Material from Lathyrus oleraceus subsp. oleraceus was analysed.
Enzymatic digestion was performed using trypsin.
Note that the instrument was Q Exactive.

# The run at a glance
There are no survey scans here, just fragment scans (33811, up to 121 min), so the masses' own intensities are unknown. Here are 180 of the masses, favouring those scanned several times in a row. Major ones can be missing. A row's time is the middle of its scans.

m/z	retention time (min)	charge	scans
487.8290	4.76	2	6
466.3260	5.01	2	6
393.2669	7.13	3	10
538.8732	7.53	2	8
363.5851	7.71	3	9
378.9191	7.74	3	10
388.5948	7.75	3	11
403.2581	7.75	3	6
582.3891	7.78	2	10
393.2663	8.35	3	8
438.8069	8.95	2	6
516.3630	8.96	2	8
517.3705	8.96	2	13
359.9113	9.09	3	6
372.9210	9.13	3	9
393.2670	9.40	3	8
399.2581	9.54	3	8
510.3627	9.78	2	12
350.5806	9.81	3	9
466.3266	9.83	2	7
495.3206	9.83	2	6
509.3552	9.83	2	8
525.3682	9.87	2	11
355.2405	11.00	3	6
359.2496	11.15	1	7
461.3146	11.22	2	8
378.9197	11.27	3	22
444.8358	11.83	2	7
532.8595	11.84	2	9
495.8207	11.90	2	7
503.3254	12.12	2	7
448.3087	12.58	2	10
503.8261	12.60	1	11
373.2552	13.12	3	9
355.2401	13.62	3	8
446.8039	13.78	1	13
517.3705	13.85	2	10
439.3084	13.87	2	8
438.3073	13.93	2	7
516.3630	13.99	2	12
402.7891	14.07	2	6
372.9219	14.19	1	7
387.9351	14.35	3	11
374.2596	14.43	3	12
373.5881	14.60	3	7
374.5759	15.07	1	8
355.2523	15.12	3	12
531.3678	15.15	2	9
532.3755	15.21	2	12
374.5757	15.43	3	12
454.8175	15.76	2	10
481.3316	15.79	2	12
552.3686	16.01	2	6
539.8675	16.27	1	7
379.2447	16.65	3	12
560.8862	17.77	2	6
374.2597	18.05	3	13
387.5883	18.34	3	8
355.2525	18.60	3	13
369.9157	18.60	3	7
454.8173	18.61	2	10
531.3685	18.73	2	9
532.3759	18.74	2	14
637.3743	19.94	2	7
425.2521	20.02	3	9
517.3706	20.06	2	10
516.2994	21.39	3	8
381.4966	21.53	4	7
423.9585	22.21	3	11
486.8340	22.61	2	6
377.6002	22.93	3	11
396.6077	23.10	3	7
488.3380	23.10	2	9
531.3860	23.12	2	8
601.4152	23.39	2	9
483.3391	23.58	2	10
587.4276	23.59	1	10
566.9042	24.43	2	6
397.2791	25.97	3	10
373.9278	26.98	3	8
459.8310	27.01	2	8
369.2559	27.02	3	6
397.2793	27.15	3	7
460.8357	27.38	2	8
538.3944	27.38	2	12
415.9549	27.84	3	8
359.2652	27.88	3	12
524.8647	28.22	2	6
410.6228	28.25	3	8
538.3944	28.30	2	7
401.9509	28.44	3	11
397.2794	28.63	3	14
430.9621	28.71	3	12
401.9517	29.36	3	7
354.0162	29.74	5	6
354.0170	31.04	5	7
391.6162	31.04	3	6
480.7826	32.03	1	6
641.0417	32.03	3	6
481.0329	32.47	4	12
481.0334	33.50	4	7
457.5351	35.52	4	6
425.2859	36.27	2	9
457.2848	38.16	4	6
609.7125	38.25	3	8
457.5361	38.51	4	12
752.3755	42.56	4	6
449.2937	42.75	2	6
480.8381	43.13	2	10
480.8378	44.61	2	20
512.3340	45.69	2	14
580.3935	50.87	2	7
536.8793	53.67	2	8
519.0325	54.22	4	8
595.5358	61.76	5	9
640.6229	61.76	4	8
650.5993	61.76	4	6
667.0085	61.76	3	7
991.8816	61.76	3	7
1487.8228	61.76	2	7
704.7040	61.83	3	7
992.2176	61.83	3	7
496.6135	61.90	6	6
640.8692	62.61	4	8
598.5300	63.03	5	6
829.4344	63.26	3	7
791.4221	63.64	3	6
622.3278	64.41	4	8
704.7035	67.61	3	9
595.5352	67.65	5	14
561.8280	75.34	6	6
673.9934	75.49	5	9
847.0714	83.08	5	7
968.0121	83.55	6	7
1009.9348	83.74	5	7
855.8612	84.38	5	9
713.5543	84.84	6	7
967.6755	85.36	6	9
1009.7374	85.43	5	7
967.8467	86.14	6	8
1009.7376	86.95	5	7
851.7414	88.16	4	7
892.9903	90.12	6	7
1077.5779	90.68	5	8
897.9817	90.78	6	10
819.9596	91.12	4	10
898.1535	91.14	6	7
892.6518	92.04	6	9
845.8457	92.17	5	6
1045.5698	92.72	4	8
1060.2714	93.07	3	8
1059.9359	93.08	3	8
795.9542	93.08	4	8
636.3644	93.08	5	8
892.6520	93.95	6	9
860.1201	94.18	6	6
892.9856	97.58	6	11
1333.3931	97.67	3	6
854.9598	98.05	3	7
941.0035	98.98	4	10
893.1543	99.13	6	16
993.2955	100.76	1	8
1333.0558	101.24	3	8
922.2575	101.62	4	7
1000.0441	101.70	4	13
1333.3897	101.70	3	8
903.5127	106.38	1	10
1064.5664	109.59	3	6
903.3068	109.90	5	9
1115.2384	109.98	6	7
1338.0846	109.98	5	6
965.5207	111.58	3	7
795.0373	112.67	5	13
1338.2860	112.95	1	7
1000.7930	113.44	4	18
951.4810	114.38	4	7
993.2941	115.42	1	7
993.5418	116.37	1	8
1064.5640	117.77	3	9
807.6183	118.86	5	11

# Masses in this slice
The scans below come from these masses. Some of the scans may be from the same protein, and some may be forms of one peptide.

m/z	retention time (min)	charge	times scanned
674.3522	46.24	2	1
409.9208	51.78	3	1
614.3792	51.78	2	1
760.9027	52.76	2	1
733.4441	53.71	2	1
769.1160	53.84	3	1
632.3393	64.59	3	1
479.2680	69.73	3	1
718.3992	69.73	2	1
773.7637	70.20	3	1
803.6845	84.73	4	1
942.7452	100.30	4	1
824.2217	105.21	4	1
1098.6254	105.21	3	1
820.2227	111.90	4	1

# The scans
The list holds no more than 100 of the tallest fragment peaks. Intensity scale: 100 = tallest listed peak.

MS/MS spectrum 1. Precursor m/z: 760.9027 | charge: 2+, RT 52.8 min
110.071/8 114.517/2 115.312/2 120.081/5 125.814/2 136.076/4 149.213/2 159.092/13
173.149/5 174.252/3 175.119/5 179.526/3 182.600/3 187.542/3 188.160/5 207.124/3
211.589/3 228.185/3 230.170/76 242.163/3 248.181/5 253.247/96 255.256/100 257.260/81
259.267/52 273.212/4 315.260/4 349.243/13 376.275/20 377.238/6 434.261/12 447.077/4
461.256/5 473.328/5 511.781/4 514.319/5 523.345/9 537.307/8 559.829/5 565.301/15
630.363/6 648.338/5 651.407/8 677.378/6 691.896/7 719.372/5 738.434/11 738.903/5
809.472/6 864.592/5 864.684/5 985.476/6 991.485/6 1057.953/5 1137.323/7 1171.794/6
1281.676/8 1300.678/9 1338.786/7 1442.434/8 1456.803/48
Sequence: (tmt)-FGMM(ox)ASQFK(tmt)
P(correct): 90%
From: NAD(P)H dehydrogenase (quinone) (KIW84_072770, A0A9D4VPG2)
Ions assigned: imm. F at 120.081; whole tag at 230.170; a1 at 349.243; y1 at 376.275; b1 at 377.238; b2 at 434.261; y2 at 523.345; a3 at 537.307; b3 at 565.301; b4-CH4SO at 648.338; y3 at 651.407; b5-CH4SO at 719.372; y4 at 738.434; y5 at 809.472

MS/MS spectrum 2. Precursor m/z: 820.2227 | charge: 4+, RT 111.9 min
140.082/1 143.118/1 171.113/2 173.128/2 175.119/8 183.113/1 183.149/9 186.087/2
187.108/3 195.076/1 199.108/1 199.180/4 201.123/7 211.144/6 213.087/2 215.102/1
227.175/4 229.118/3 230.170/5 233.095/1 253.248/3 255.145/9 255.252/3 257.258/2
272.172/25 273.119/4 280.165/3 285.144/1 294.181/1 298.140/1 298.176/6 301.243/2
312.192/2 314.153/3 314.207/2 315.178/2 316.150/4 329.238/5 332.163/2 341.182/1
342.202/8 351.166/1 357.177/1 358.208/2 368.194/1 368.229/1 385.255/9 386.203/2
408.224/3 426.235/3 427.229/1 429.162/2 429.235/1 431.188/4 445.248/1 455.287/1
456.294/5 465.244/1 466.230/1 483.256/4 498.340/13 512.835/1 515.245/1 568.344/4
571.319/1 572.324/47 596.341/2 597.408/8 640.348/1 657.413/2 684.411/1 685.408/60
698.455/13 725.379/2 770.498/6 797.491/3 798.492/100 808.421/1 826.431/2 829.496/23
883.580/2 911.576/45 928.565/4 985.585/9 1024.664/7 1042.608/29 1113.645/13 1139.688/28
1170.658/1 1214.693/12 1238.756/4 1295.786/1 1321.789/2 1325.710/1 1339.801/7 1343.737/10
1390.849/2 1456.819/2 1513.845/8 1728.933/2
Sequence: (tmt)-VQDLLLLDVTPLSQGLETAGGVMTVLIPR
P(correct): 99%
From: Heat shock cognate 70 kDa protein 2 (KIW84_035577, A0A9D5B6U8)
Ions assigned: internal GL-CO at 143.118; internal GL at 171.113; internal VT-CO at 173.128; y1 at 175.119; internal VT-H2O at 183.113; internal PL-CO at 183.149; internal QG at 186.087; internal DV-CO at 187.108; internal TP at 199.108; internal LL-CO at 199.180; internal VT at 201.123; internal PL at 211.144; internal DV at 215.102; internal LL at 227.175; internal DL at 229.118; whole tag at 230.170; internal MT at 233.095; y2-NH3 at 255.145; y2 at 272.172; internal SQG at 273.119; internal VTP-H2O at 280.165; internal TPL-H2O at 294.181; internal DVT-H2O at 298.140; internal VTP at 298.176; a1 at 301.243; internal TPL at 312.192; internal VMT-H2O at 314.153; internal TVL at 314.207; internal DVT at 316.150; b1 at 329.238; internal VMT at 332.163; internal DLL at 342.202; internal QDL at 357.177; y3-NH3 at 368.229; y3 at 385.255; internal LSQG at 386.203; internal PLSQ at 426.235; internal LDVT at 429.235; internal MTVL at 445.248; internal DLLL at 455.287; internal PLSQG at 483.256; y4 at 498.340; b3 at 572.324; internal PLSQGL at 596.341; y5 at 597.408; a4 at 657.413; b4 at 685.408; y6 at 698.455; a5 at 770.498; b5 at 798.492; y7 at 829.496; a6 at 883.580; b6 at 911.576; y8 at 928.565; y9 at 985.585; b7 at 1024.664; y10 at 1042.608; y11 at 1113.645; b8 at 1139.688; y12 at 1214.693; b9 at 1238.756; b10-H2O at 1321.789; b10 at 1339.801; y13 at 1343.737; y14 at 1456.819; y15 at 1513.845; y17 at 1728.933

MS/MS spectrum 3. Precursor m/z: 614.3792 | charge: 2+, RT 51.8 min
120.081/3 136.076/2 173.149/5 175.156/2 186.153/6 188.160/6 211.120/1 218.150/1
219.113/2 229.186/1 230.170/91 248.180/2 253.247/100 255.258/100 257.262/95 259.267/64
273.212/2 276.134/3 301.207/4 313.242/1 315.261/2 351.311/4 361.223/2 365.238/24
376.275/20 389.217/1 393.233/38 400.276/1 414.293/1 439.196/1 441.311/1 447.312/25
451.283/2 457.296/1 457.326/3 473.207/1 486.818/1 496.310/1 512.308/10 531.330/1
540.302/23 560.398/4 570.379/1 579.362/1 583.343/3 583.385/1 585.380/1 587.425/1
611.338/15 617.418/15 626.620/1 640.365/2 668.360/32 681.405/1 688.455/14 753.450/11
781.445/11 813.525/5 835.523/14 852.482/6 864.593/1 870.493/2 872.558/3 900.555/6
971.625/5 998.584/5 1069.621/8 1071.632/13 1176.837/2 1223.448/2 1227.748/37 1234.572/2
Sequence: (tmt)-YFAGIAK(tmt)
P(correct): 99%
From: NAD(P)H dehydrogenase (quinone) (KIW84_072770, A0A9D4VPG2)
Ions assigned: imm. F at 120.081; imm. Y at 136.076; whole tag at 230.170; internal FAG at 276.134; a1 at 365.238; y1 at 376.275; internal FAGI at 389.217; b1 at 393.233; y2 at 447.312; a2 at 512.308; b2 at 540.302; y3 at 560.398; a3 at 583.343; b3 at 611.338; y4 at 617.418; a4 at 640.365; b4 at 668.360; y5 at 688.455; a5 at 753.450; b5 at 781.445; y6 at 835.523; b6 at 852.482; precursor at 1227.748

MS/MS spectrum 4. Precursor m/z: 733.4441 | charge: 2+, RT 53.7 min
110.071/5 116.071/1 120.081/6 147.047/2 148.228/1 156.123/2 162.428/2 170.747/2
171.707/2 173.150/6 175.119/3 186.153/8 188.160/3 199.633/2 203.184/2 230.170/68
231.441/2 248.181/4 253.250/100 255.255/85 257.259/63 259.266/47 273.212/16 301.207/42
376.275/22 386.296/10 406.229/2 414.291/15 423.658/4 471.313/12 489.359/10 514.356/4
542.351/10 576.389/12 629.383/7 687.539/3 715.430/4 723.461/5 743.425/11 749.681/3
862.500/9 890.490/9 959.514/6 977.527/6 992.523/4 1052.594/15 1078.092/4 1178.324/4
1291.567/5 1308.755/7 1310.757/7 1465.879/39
Sequence: (tmt)-AIGASNFSIK(tmt)
P(correct): 99%
From: NADP-dependent oxidoreductase domain-containing protein (KIW84_053045, A0A9D4WP95)
Ions assigned: imm. F at 120.081; whole tag at 230.170; a1 at 273.212; b1 at 301.207; y1 at 376.275; a2 at 386.296; b2 at 414.291; b3 at 471.313; y2 at 489.359; a4 at 514.356; b4 at 542.351; y3 at 576.389; b5 at 629.383; a6 at 715.430; y4 at 723.461; b6 at 743.425; a7 at 862.500; b7 at 890.490; b8-H2O at 959.514; b8 at 977.527; y8 at 1052.594; precursor at 1465.879

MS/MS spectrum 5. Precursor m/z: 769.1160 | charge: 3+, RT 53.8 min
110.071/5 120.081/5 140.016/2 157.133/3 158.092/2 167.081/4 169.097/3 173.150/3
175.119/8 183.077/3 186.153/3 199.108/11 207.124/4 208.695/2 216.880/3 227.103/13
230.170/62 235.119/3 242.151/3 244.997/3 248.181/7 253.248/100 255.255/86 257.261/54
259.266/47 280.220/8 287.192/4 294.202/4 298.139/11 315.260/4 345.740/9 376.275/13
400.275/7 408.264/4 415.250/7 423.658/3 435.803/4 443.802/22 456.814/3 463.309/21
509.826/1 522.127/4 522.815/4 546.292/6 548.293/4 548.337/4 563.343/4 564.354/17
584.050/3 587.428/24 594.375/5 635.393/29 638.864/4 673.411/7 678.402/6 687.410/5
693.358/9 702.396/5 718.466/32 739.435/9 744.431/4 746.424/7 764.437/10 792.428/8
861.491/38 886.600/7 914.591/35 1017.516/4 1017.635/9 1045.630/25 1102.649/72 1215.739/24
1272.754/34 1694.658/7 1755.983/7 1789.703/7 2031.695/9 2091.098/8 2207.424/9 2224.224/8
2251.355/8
Sequence: (tmt)-K(tmt)MPVMGLGTAPEATSK(tmt)
P(correct): 99%
From: NADP-dependent oxidoreductase domain-containing protein (KIW84_053045, A0A9D4WP95)
Ions assigned: whole tag at 230.170; internal APE at 298.139; y1 at 376.275; b3^2+ at 408.264; y2 at 463.309; y3 at 564.354; b1 at 587.428; y4 at 635.393; b9-H2O^2+ at 678.402; b9^2+ at 687.410; b2 at 718.466; y5-H2O at 746.424; y5 at 764.437; y6 at 861.491; a4 at 886.600; b4 at 914.591; a5 at 1017.635; b5 at 1045.630; b6 at 1102.649; b7 at 1215.739; b8 at 1272.754

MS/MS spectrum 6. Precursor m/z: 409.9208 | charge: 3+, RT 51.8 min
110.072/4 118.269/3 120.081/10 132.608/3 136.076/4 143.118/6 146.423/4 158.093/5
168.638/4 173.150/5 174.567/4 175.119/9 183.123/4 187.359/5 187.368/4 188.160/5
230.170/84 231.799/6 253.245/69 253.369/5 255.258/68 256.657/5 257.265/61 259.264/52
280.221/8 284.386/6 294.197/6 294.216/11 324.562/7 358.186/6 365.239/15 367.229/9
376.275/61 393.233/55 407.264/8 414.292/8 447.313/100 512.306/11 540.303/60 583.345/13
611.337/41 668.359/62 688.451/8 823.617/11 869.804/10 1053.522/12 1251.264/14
Same neutral mass as scan 3, in a different charge state and at about the same time. The peaks in common include that scan's b1, b2, b3, b4, y1, y2 and y5.
Sequence: (tmt)-YFAGIAK(tmt)
P(correct): 99%
From: NAD(P)H dehydrogenase (quinone) (KIW84_072770, A0A9D4VPG2)
Ions assigned: imm. F at 120.081; imm. Y at 136.076; whole tag at 230.170; a1 at 365.239; y1 at 376.275; b1 at 393.233; y2 at 447.313; a2 at 512.306; b2 at 540.303; a3 at 583.345; b3 at 611.337; b4 at 668.359; y5 at 688.451

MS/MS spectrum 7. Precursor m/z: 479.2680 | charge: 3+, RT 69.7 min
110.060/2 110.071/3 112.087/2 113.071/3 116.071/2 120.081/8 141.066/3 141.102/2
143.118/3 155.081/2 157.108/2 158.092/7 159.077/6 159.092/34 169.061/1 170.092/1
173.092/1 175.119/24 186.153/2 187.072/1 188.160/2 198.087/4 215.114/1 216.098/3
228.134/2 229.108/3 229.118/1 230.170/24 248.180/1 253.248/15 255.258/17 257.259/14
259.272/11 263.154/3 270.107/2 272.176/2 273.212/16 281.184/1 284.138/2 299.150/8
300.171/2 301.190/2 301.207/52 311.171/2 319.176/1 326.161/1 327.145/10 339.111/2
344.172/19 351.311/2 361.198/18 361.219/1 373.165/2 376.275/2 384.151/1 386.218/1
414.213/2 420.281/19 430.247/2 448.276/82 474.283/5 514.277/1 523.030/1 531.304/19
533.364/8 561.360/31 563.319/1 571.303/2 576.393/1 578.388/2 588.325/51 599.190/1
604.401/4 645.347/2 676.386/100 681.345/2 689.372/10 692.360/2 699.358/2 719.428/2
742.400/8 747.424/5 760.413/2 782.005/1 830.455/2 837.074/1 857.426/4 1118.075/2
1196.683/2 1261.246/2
Sequence: (tmt)-AFLDATGGLWR
P(correct): 99%
From: NAD(P)H dehydrogenase (quinone) (KIW84_072770, A0A9D4VPG2)
Ions assigned: imm. R-NH3 at 112.087; imm. F at 120.081; internal TG-H2O at 141.066; internal AT-H2O at 155.081; y1-H2O at 157.108; y1-NH3 at 158.092; internal TG at 159.077; imm. W at 159.092; internal AT at 173.092; y1 at 175.119; internal DA at 187.072; internal TGG-H2O at 198.087; internal TGG at 216.098; internal GGL at 228.134; internal LD at 229.118; whole tag at 230.170; internal LW-CO at 272.176; a1 at 273.212; internal LW at 300.171; b1 at 301.207; y2-NH3 at 344.172; y2 at 361.198; internal GGLW at 414.213; a2 at 420.281; b2 at 448.276; y3 at 474.283; y4-NH3 at 514.277; y4 at 531.304; a3 at 533.364; b3 at 561.360; y5-NH3 at 571.303; y5 at 588.325; b4 at 676.386; y6 at 689.372; a5 at 719.428; y7-H2O at 742.400; b5 at 747.424; y7 at 760.413; b6-H2O at 830.455; y8-H2O at 857.426

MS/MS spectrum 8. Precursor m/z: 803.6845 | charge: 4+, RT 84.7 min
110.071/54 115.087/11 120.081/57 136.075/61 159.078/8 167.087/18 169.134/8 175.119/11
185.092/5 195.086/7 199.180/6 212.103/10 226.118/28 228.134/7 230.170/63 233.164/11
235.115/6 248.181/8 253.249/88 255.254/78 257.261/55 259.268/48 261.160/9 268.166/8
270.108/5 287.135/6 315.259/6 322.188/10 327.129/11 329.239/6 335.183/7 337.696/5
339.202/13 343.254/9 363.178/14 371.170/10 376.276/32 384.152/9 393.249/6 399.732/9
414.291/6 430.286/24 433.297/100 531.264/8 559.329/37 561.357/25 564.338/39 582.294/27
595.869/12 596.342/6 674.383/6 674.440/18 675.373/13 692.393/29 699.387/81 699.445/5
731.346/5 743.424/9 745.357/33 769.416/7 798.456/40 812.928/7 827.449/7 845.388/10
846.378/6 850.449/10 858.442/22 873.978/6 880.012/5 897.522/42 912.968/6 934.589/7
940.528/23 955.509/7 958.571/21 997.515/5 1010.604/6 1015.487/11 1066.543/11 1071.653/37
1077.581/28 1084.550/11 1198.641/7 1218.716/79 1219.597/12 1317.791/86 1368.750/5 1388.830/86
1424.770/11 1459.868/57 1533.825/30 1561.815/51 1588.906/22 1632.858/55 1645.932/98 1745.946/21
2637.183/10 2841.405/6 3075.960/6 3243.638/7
Sequence: (tmt)-VSFETGFSLLGGHAIYLGPNDIQMGK(tmt) via the M+2 peak
P(correct): 85%
Not ruled out: none of these, 15%
From: Ornithine carbamoyltransferase, chloroplastic (ARGF, Q43814)
Ions assigned: imm. H at 110.071; imm. F at 120.081; imm. Y at 136.075; internal LGG at 228.134; whole tag at 230.170; internal LGP at 268.166; internal HAI at 322.188; internal PND at 327.129; b1 at 329.239; y1 at 376.276; internal GPND at 384.152; y2 at 433.297; y3 at 564.338; y4-H2O at 674.383; y4-NH3 at 675.373; b6 at 850.449; b7 at 997.515; b8-H2O at 1066.543; b8 at 1084.550; b12 at 1424.770; a13 at 1533.825; b13 at 1561.815; b14 at 1632.858; b15 at 1745.946

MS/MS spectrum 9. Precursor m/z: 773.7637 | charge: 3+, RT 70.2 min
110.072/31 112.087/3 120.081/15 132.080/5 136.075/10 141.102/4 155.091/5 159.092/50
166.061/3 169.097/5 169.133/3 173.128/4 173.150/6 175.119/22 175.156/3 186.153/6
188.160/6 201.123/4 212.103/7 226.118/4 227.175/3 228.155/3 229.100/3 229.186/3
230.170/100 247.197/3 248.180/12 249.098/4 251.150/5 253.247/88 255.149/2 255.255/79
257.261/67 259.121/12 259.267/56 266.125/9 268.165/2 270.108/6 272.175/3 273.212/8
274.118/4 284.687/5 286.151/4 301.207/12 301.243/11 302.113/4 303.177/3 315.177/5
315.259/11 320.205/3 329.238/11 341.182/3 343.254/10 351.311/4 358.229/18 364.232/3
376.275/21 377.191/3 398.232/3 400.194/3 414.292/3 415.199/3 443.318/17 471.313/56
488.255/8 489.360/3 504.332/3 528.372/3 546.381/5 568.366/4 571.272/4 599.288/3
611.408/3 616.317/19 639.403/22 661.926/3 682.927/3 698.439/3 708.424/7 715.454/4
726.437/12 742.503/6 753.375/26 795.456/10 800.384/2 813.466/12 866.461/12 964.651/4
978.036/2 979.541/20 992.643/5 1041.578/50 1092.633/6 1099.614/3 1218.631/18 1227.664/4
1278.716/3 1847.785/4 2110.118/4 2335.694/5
Sequence: (tmt)-AGLPASSIDWLLLHQANQR
P(correct): 99%
From: beta-ketoacyl-[acyl-carrier-protein] synthase III (KAS III, Q9FSD6)
Ions assigned: imm. H at 110.072; imm. R-NH3 at 112.087; imm. W at 159.092; y1 at 175.119; whole tag at 230.170; internal GLP at 268.165; a1 at 273.212; y2-NH3 at 286.151; b1 at 301.207; y2 at 303.177; b2 at 358.229; internal LLH at 364.232; y6^2+ at 377.191; y3-NH3 at 400.194; internal IDW at 415.199; a3 at 443.318; b3 at 471.313; y4 at 488.255; b4 at 568.366; internal PASSID at 571.272; y5-NH3 at 599.288; a5 at 611.408; y5 at 616.317; b5 at 639.403; a6 at 698.439; b6-H2O at 708.424; b6 at 726.437; y6 at 753.375; b7-H2O at 795.456; b7 at 813.466; y7 at 866.461; y8 at 979.541; b9 at 1041.578; y9 at 1092.633; b10 at 1227.664; y10 at 1278.716

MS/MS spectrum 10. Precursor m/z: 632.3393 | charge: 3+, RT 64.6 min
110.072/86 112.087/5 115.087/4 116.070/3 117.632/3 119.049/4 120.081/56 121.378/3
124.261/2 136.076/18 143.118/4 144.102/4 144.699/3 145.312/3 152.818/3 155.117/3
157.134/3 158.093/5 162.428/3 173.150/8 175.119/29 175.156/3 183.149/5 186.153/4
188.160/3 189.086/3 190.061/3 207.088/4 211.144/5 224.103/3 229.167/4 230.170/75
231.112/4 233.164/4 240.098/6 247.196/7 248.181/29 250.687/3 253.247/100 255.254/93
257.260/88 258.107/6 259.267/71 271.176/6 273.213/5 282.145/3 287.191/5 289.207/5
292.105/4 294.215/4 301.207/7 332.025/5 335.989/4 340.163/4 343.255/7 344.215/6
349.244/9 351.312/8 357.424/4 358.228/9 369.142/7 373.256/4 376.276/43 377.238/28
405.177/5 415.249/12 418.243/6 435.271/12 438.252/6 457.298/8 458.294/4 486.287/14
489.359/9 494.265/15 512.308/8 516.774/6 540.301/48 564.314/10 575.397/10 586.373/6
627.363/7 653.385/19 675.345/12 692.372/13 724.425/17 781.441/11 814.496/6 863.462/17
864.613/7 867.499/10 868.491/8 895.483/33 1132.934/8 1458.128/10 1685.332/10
Sequence: no confident match

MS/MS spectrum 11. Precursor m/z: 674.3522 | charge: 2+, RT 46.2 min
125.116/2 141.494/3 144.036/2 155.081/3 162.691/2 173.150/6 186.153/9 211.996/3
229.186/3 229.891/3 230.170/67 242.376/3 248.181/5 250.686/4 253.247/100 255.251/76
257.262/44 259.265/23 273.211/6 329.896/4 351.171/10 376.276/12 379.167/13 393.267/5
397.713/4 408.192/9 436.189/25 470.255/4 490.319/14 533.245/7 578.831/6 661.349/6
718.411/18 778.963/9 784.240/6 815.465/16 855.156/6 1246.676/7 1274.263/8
Sequence: [+229.1629]-C[+45.9877]GPPPMNK[+229.1629]
P(correct): 90%
From: cytochrome-b5 reductase (KIW84_053243, A0A9D4WU91)
Ions assigned: whole tag at 230.170; a1 at 351.171; y1 at 376.276; b1 at 379.167; a2 at 408.192; b2 at 436.189; y2 at 490.319; b3 at 533.245; y4 at 718.411; y5 at 815.465

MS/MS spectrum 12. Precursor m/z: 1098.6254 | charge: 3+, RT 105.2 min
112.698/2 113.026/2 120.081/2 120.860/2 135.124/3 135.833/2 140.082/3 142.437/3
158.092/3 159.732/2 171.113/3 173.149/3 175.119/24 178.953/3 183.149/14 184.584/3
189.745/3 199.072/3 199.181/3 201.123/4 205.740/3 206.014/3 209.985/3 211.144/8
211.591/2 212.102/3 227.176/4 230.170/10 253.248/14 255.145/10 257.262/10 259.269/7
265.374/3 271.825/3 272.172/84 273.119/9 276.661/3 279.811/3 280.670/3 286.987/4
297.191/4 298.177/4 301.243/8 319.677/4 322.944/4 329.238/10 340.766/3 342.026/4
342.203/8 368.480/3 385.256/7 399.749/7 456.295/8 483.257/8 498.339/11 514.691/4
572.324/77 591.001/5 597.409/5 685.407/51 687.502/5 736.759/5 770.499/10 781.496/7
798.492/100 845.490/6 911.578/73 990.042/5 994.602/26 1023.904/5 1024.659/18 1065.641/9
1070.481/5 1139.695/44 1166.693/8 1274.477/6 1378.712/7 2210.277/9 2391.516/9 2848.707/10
Against scan 2, this peptide measures about 15.99 Da heavier. Shared peaks include that scan's b6, b7, b8, y1, y2, y3, y4 and y5. Shifted by that mass: that scan's y7 to 845.490.
Sequence: (tmt)-VQDLLLLDVTPLSQGLETAGGVM(ox)TVLIPR
P(correct): 90%
From: Heat shock cognate 70 kDa protein 2 (KIW84_035577, A0A9D5B6U8)
Ions assigned: y1-NH3 at 158.092; internal GL at 171.113; y1 at 175.119; internal PL-CO at 183.149; internal LL-CO at 199.181; internal VT at 201.123; internal PL at 211.144; internal LL at 227.176; whole tag at 230.170; y2-NH3 at 255.145; y2 at 272.172; internal SQG at 273.119; internal VTP at 298.177; a1 at 301.243; b1 at 329.238; internal DLL at 342.203; y3 at 385.256; internal PLSQG at 483.257; y4 at 498.339; b3 at 572.324; y5 at 597.409; b4 at 685.407; a5 at 770.499; y7-CH4SO at 781.496; b5 at 798.492; y7 at 845.490; b6 at 911.578; y10-CH4SO at 994.602; b7 at 1024.659; y11-CH4SO at 1065.641; b8 at 1139.695; y12-CH4SO at 1166.693

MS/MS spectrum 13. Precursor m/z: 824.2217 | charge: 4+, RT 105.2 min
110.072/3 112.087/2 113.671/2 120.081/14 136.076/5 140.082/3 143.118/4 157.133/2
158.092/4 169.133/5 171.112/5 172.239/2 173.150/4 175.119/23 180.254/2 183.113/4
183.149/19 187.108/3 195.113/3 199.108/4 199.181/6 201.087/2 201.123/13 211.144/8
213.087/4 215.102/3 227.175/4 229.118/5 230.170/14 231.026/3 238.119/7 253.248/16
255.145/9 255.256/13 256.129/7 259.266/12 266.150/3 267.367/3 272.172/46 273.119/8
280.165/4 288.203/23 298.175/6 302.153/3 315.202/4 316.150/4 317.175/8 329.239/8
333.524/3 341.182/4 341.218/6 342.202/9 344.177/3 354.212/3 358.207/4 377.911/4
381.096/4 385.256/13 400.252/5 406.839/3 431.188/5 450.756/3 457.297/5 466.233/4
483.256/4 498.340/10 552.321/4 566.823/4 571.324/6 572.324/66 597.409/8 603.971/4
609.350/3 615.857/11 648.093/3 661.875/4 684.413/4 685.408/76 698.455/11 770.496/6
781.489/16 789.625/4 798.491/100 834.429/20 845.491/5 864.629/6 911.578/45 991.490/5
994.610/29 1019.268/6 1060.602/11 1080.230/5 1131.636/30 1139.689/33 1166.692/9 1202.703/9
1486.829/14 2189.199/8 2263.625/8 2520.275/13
Same neutral mass as scan 12, in a different charge state and at about the same time. Shared peaks include scan 12's b6, b8, y1, y2, y3, y4, y5 and y7.
Sequence: (tmt)-VQDLLLLDVTPLSQGLETAGGVM(ox)TVLIPR
P(correct): 99%
From: Heat shock cognate 70 kDa protein 2 (KIW84_035577, A0A9D5B6U8)
Ions assigned: imm. R-NH3 at 112.087; internal GL-CO at 143.118; y1-NH3 at 158.092; internal GL at 171.112; y1 at 175.119; internal VT-H2O at 183.113; internal PL-CO at 183.149; internal DV-CO at 187.108; internal TP at 199.108; internal LL-CO at 199.181; internal VT at 201.123; internal PL at 211.144; internal DV at 215.102; internal LL at 227.175; internal DL at 229.118; whole tag at 230.170; y2-NH3 at 255.145; y2 at 272.172; internal SQG at 273.119; internal VTP-H2O at 280.165; internal VTP at 298.175; internal DVT at 316.150; b1 at 329.239; y6-NH3^2+ at 341.218; internal DLL at 342.202; y3 at 385.256; b2 at 457.297; internal PLSQG at 483.256; y4 at 498.340; b3 at 572.324; y5 at 597.409; b4 at 685.408; y6 at 698.455; a5 at 770.496; y7-CH4SO at 781.489; b5 at 798.491; y7 at 845.491; b6 at 911.578; y10-CH4SO at 994.610; b8 at 1139.689; y12-CH4SO at 1166.692

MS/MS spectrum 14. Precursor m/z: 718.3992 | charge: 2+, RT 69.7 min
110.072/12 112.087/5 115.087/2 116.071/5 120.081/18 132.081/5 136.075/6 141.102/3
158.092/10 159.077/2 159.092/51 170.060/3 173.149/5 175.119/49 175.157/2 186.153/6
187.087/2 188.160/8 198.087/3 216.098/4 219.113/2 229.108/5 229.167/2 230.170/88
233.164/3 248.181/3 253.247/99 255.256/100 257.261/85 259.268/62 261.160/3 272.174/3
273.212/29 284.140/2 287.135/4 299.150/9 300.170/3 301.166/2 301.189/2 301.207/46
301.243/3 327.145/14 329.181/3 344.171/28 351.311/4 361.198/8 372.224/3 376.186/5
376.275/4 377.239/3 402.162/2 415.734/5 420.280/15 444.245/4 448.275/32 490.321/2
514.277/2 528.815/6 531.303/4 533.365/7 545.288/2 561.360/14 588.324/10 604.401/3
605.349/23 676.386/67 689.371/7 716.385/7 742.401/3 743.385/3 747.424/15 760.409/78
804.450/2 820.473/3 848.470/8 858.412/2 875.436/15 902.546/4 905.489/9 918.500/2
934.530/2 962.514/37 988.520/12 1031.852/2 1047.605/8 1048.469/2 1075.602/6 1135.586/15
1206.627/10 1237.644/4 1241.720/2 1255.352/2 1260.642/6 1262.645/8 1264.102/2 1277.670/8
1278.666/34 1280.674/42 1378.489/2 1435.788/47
Same neutral mass as scan 7, in a different charge state and at about the same time. The peaks in common include scan 7's b4, b5, y1, y2, y4, y5, y6 and y7.
Sequence: (tmt)-AFLDATGGLWR
P(correct): 99%
From: NAD(P)H dehydrogenase (quinone) (KIW84_072770, A0A9D4VPG2)
Ions assigned: imm. R-NH3 at 112.087; imm. F at 120.081; y1-NH3 at 158.092; internal TG at 159.077; imm. W at 159.092; y1 at 175.119; internal TGG-H2O at 198.087; internal TGG at 216.098; whole tag at 230.170; internal FL-CO at 233.164; internal FL at 261.160; internal LW-CO at 272.174; a1 at 273.212; internal ATGG at 287.135; internal LW at 300.170; b1 at 301.207; internal TGGL at 329.181; y2-NH3 at 344.171; y2 at 361.198; internal FLD at 376.186; a2 at 420.280; b2 at 448.275; y4-NH3 at 514.277; y4 at 531.303; a3 at 533.365; b3 at 561.360; y5 at 588.324; b4 at 676.386; y6 at 689.371; y7-H2O at 742.401; y7-NH3 at 743.385; b5 at 747.424; y7 at 760.409; a6 at 820.473; b6 at 848.470; y8-NH3 at 858.412; y8 at 875.436; b7 at 905.489; b8 at 962.514; y9 at 988.520; a9 at 1047.605; b9 at 1075.602; y10 at 1135.586; precursor at 1435.788

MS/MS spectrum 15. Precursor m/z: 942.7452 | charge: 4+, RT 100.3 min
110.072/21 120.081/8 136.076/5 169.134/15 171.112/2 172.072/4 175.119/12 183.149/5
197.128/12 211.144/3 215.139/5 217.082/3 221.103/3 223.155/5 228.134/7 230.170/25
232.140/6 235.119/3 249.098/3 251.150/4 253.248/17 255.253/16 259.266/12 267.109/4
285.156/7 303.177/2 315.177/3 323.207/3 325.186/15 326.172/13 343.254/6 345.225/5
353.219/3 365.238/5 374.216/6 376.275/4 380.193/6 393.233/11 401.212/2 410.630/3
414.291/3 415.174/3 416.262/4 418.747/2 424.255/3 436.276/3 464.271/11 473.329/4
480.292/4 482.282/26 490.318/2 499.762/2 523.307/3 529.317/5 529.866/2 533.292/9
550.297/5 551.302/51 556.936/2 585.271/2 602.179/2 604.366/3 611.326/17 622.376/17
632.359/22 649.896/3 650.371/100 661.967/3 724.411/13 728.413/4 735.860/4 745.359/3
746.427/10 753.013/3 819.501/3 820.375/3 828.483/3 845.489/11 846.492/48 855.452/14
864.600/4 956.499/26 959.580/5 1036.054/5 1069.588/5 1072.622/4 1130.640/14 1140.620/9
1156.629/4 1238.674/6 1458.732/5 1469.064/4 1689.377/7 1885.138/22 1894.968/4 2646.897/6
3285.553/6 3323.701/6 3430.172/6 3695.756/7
Sequence: (tmt)-YASVPVINGLTDYNHPVQIMADALTMIEHIGR
P(correct): 99%
From: Ornithine carbamoyltransferase, chloroplastic (ARGF, Q43814)
Ions assigned: imm. H at 110.072; imm. Y at 136.076; internal VP-CO at 169.134; internal GL at 171.112; internal NG at 172.072; y1 at 175.119; internal VP at 197.128; internal LT at 215.139; internal TD at 217.082; internal HI-CO at 223.155; internal IN at 228.134; whole tag at 230.170; y2 at 232.140; internal HP at 235.119; internal EH-H2O at 249.098; internal HI at 251.150; internal EH at 267.109; internal ING at 285.156; internal PVQ at 325.186; y3 at 345.225; a1 at 365.238; internal IEH at 380.193; b1 at 393.233; internal YNH at 415.174; internal PVIN at 424.255; a2 at 436.276; b2 at 464.271; y4 at 482.282; a3 at 523.307; b3-H2O at 533.292; b3 at 551.302; y5 at 611.326; a4 at 622.376; b4-H2O at 632.359; b4 at 650.371; y6 at 724.411; b6-H2O at 828.483; b6 at 846.492; y7 at 855.452; y8 at 956.499; b7 at 959.580; y9 at 1069.588; b9 at 1130.640; y10 at 1140.620

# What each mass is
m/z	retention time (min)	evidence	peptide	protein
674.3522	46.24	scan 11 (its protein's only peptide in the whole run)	[+229.1629]-C[+45.9877]GPPPMNK[+229.1629]	cytochrome-b5 reductase (A0A9D4WU91) (rests on one peptide)
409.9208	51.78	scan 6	(tmt)-YFAGIAK(tmt)	NAD(P)H dehydrogenase (quinone) (A0A9D4VPG2)
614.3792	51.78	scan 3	(tmt)-YFAGIAK(tmt)	NAD(P)H dehydrogenase (quinone) (A0A9D4VPG2)
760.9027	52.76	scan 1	(tmt)-FGMM(ox)ASQFK(tmt)	NAD(P)H dehydrogenase (quinone) (A0A9D4VPG2)
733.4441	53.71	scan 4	(tmt)-AIGASNFSIK(tmt)	NADP-dependent oxidoreductase domain-containing protein (A0A9D4WP95)
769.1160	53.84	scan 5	(tmt)-K(tmt)MPVMGLGTAPEATSK(tmt)	NADP-dependent oxidoreductase domain-containing protein (A0A9D4WP95)
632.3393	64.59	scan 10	unknown	-
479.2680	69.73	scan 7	(tmt)-AFLDATGGLWR	NAD(P)H dehydrogenase (quinone) (A0A9D4VPG2)
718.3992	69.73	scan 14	(tmt)-AFLDATGGLWR	NAD(P)H dehydrogenase (quinone) (A0A9D4VPG2)
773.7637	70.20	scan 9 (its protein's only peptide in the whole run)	(tmt)-AGLPASSIDWLLLHQANQR	KAS III (rests on one peptide)
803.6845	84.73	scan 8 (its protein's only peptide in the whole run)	(tmt)-VSFETGFSLLGGHAIYLGPNDIQMGK(tmt) via the M+2 peak	ARGF (rests on one peptide)
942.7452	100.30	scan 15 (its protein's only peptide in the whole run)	(tmt)-YASVPVINGLTDYNHPVQIMADALTMIEHIGR	ARGF (rests on one peptide)
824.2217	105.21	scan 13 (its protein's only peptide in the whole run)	(tmt)-VQDLLLLDVTPLSQGLETAGGVM(ox)TVLIPR	Heat shock cognate 70 kDa protein 2 (A0A9D5B6U8) (rests on one peptide)
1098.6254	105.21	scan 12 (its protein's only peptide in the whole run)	(tmt)-VQDLLLLDVTPLSQGLETAGGVM(ox)TVLIPR	Heat shock cognate 70 kDa protein 2 (A0A9D5B6U8) (rests on one peptide)
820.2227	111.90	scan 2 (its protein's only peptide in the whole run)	(tmt)-VQDLLLLDVTPLSQGLETAGGVMTVLIPR	Heat shock cognate 70 kDa protein 2 (A0A9D5B6U8) (rests on one peptide)

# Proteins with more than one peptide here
- Scans 1, 3, 6, 7 and 14: 3 peptides of NAD(P)H dehydrogenase (quinone) (KIW84_072770, A0A9D4VPG2). These scans cover residues 83-102 and 192-198 of its 204 residues.
- Scans 4 and 5: 2 peptides of NADP-dependent oxidoreductase domain-containing protein (KIW84_053045, A0A9D4WP95). These scans cover residues 20-35 and 164-173 of its 315 residues.
- Scans 8 and 15: 2 peptides of Ornithine carbamoyltransferase, chloroplastic (ARGF, Q43814). These scans cover residues 128-153 and 187-218 of its 375 residues.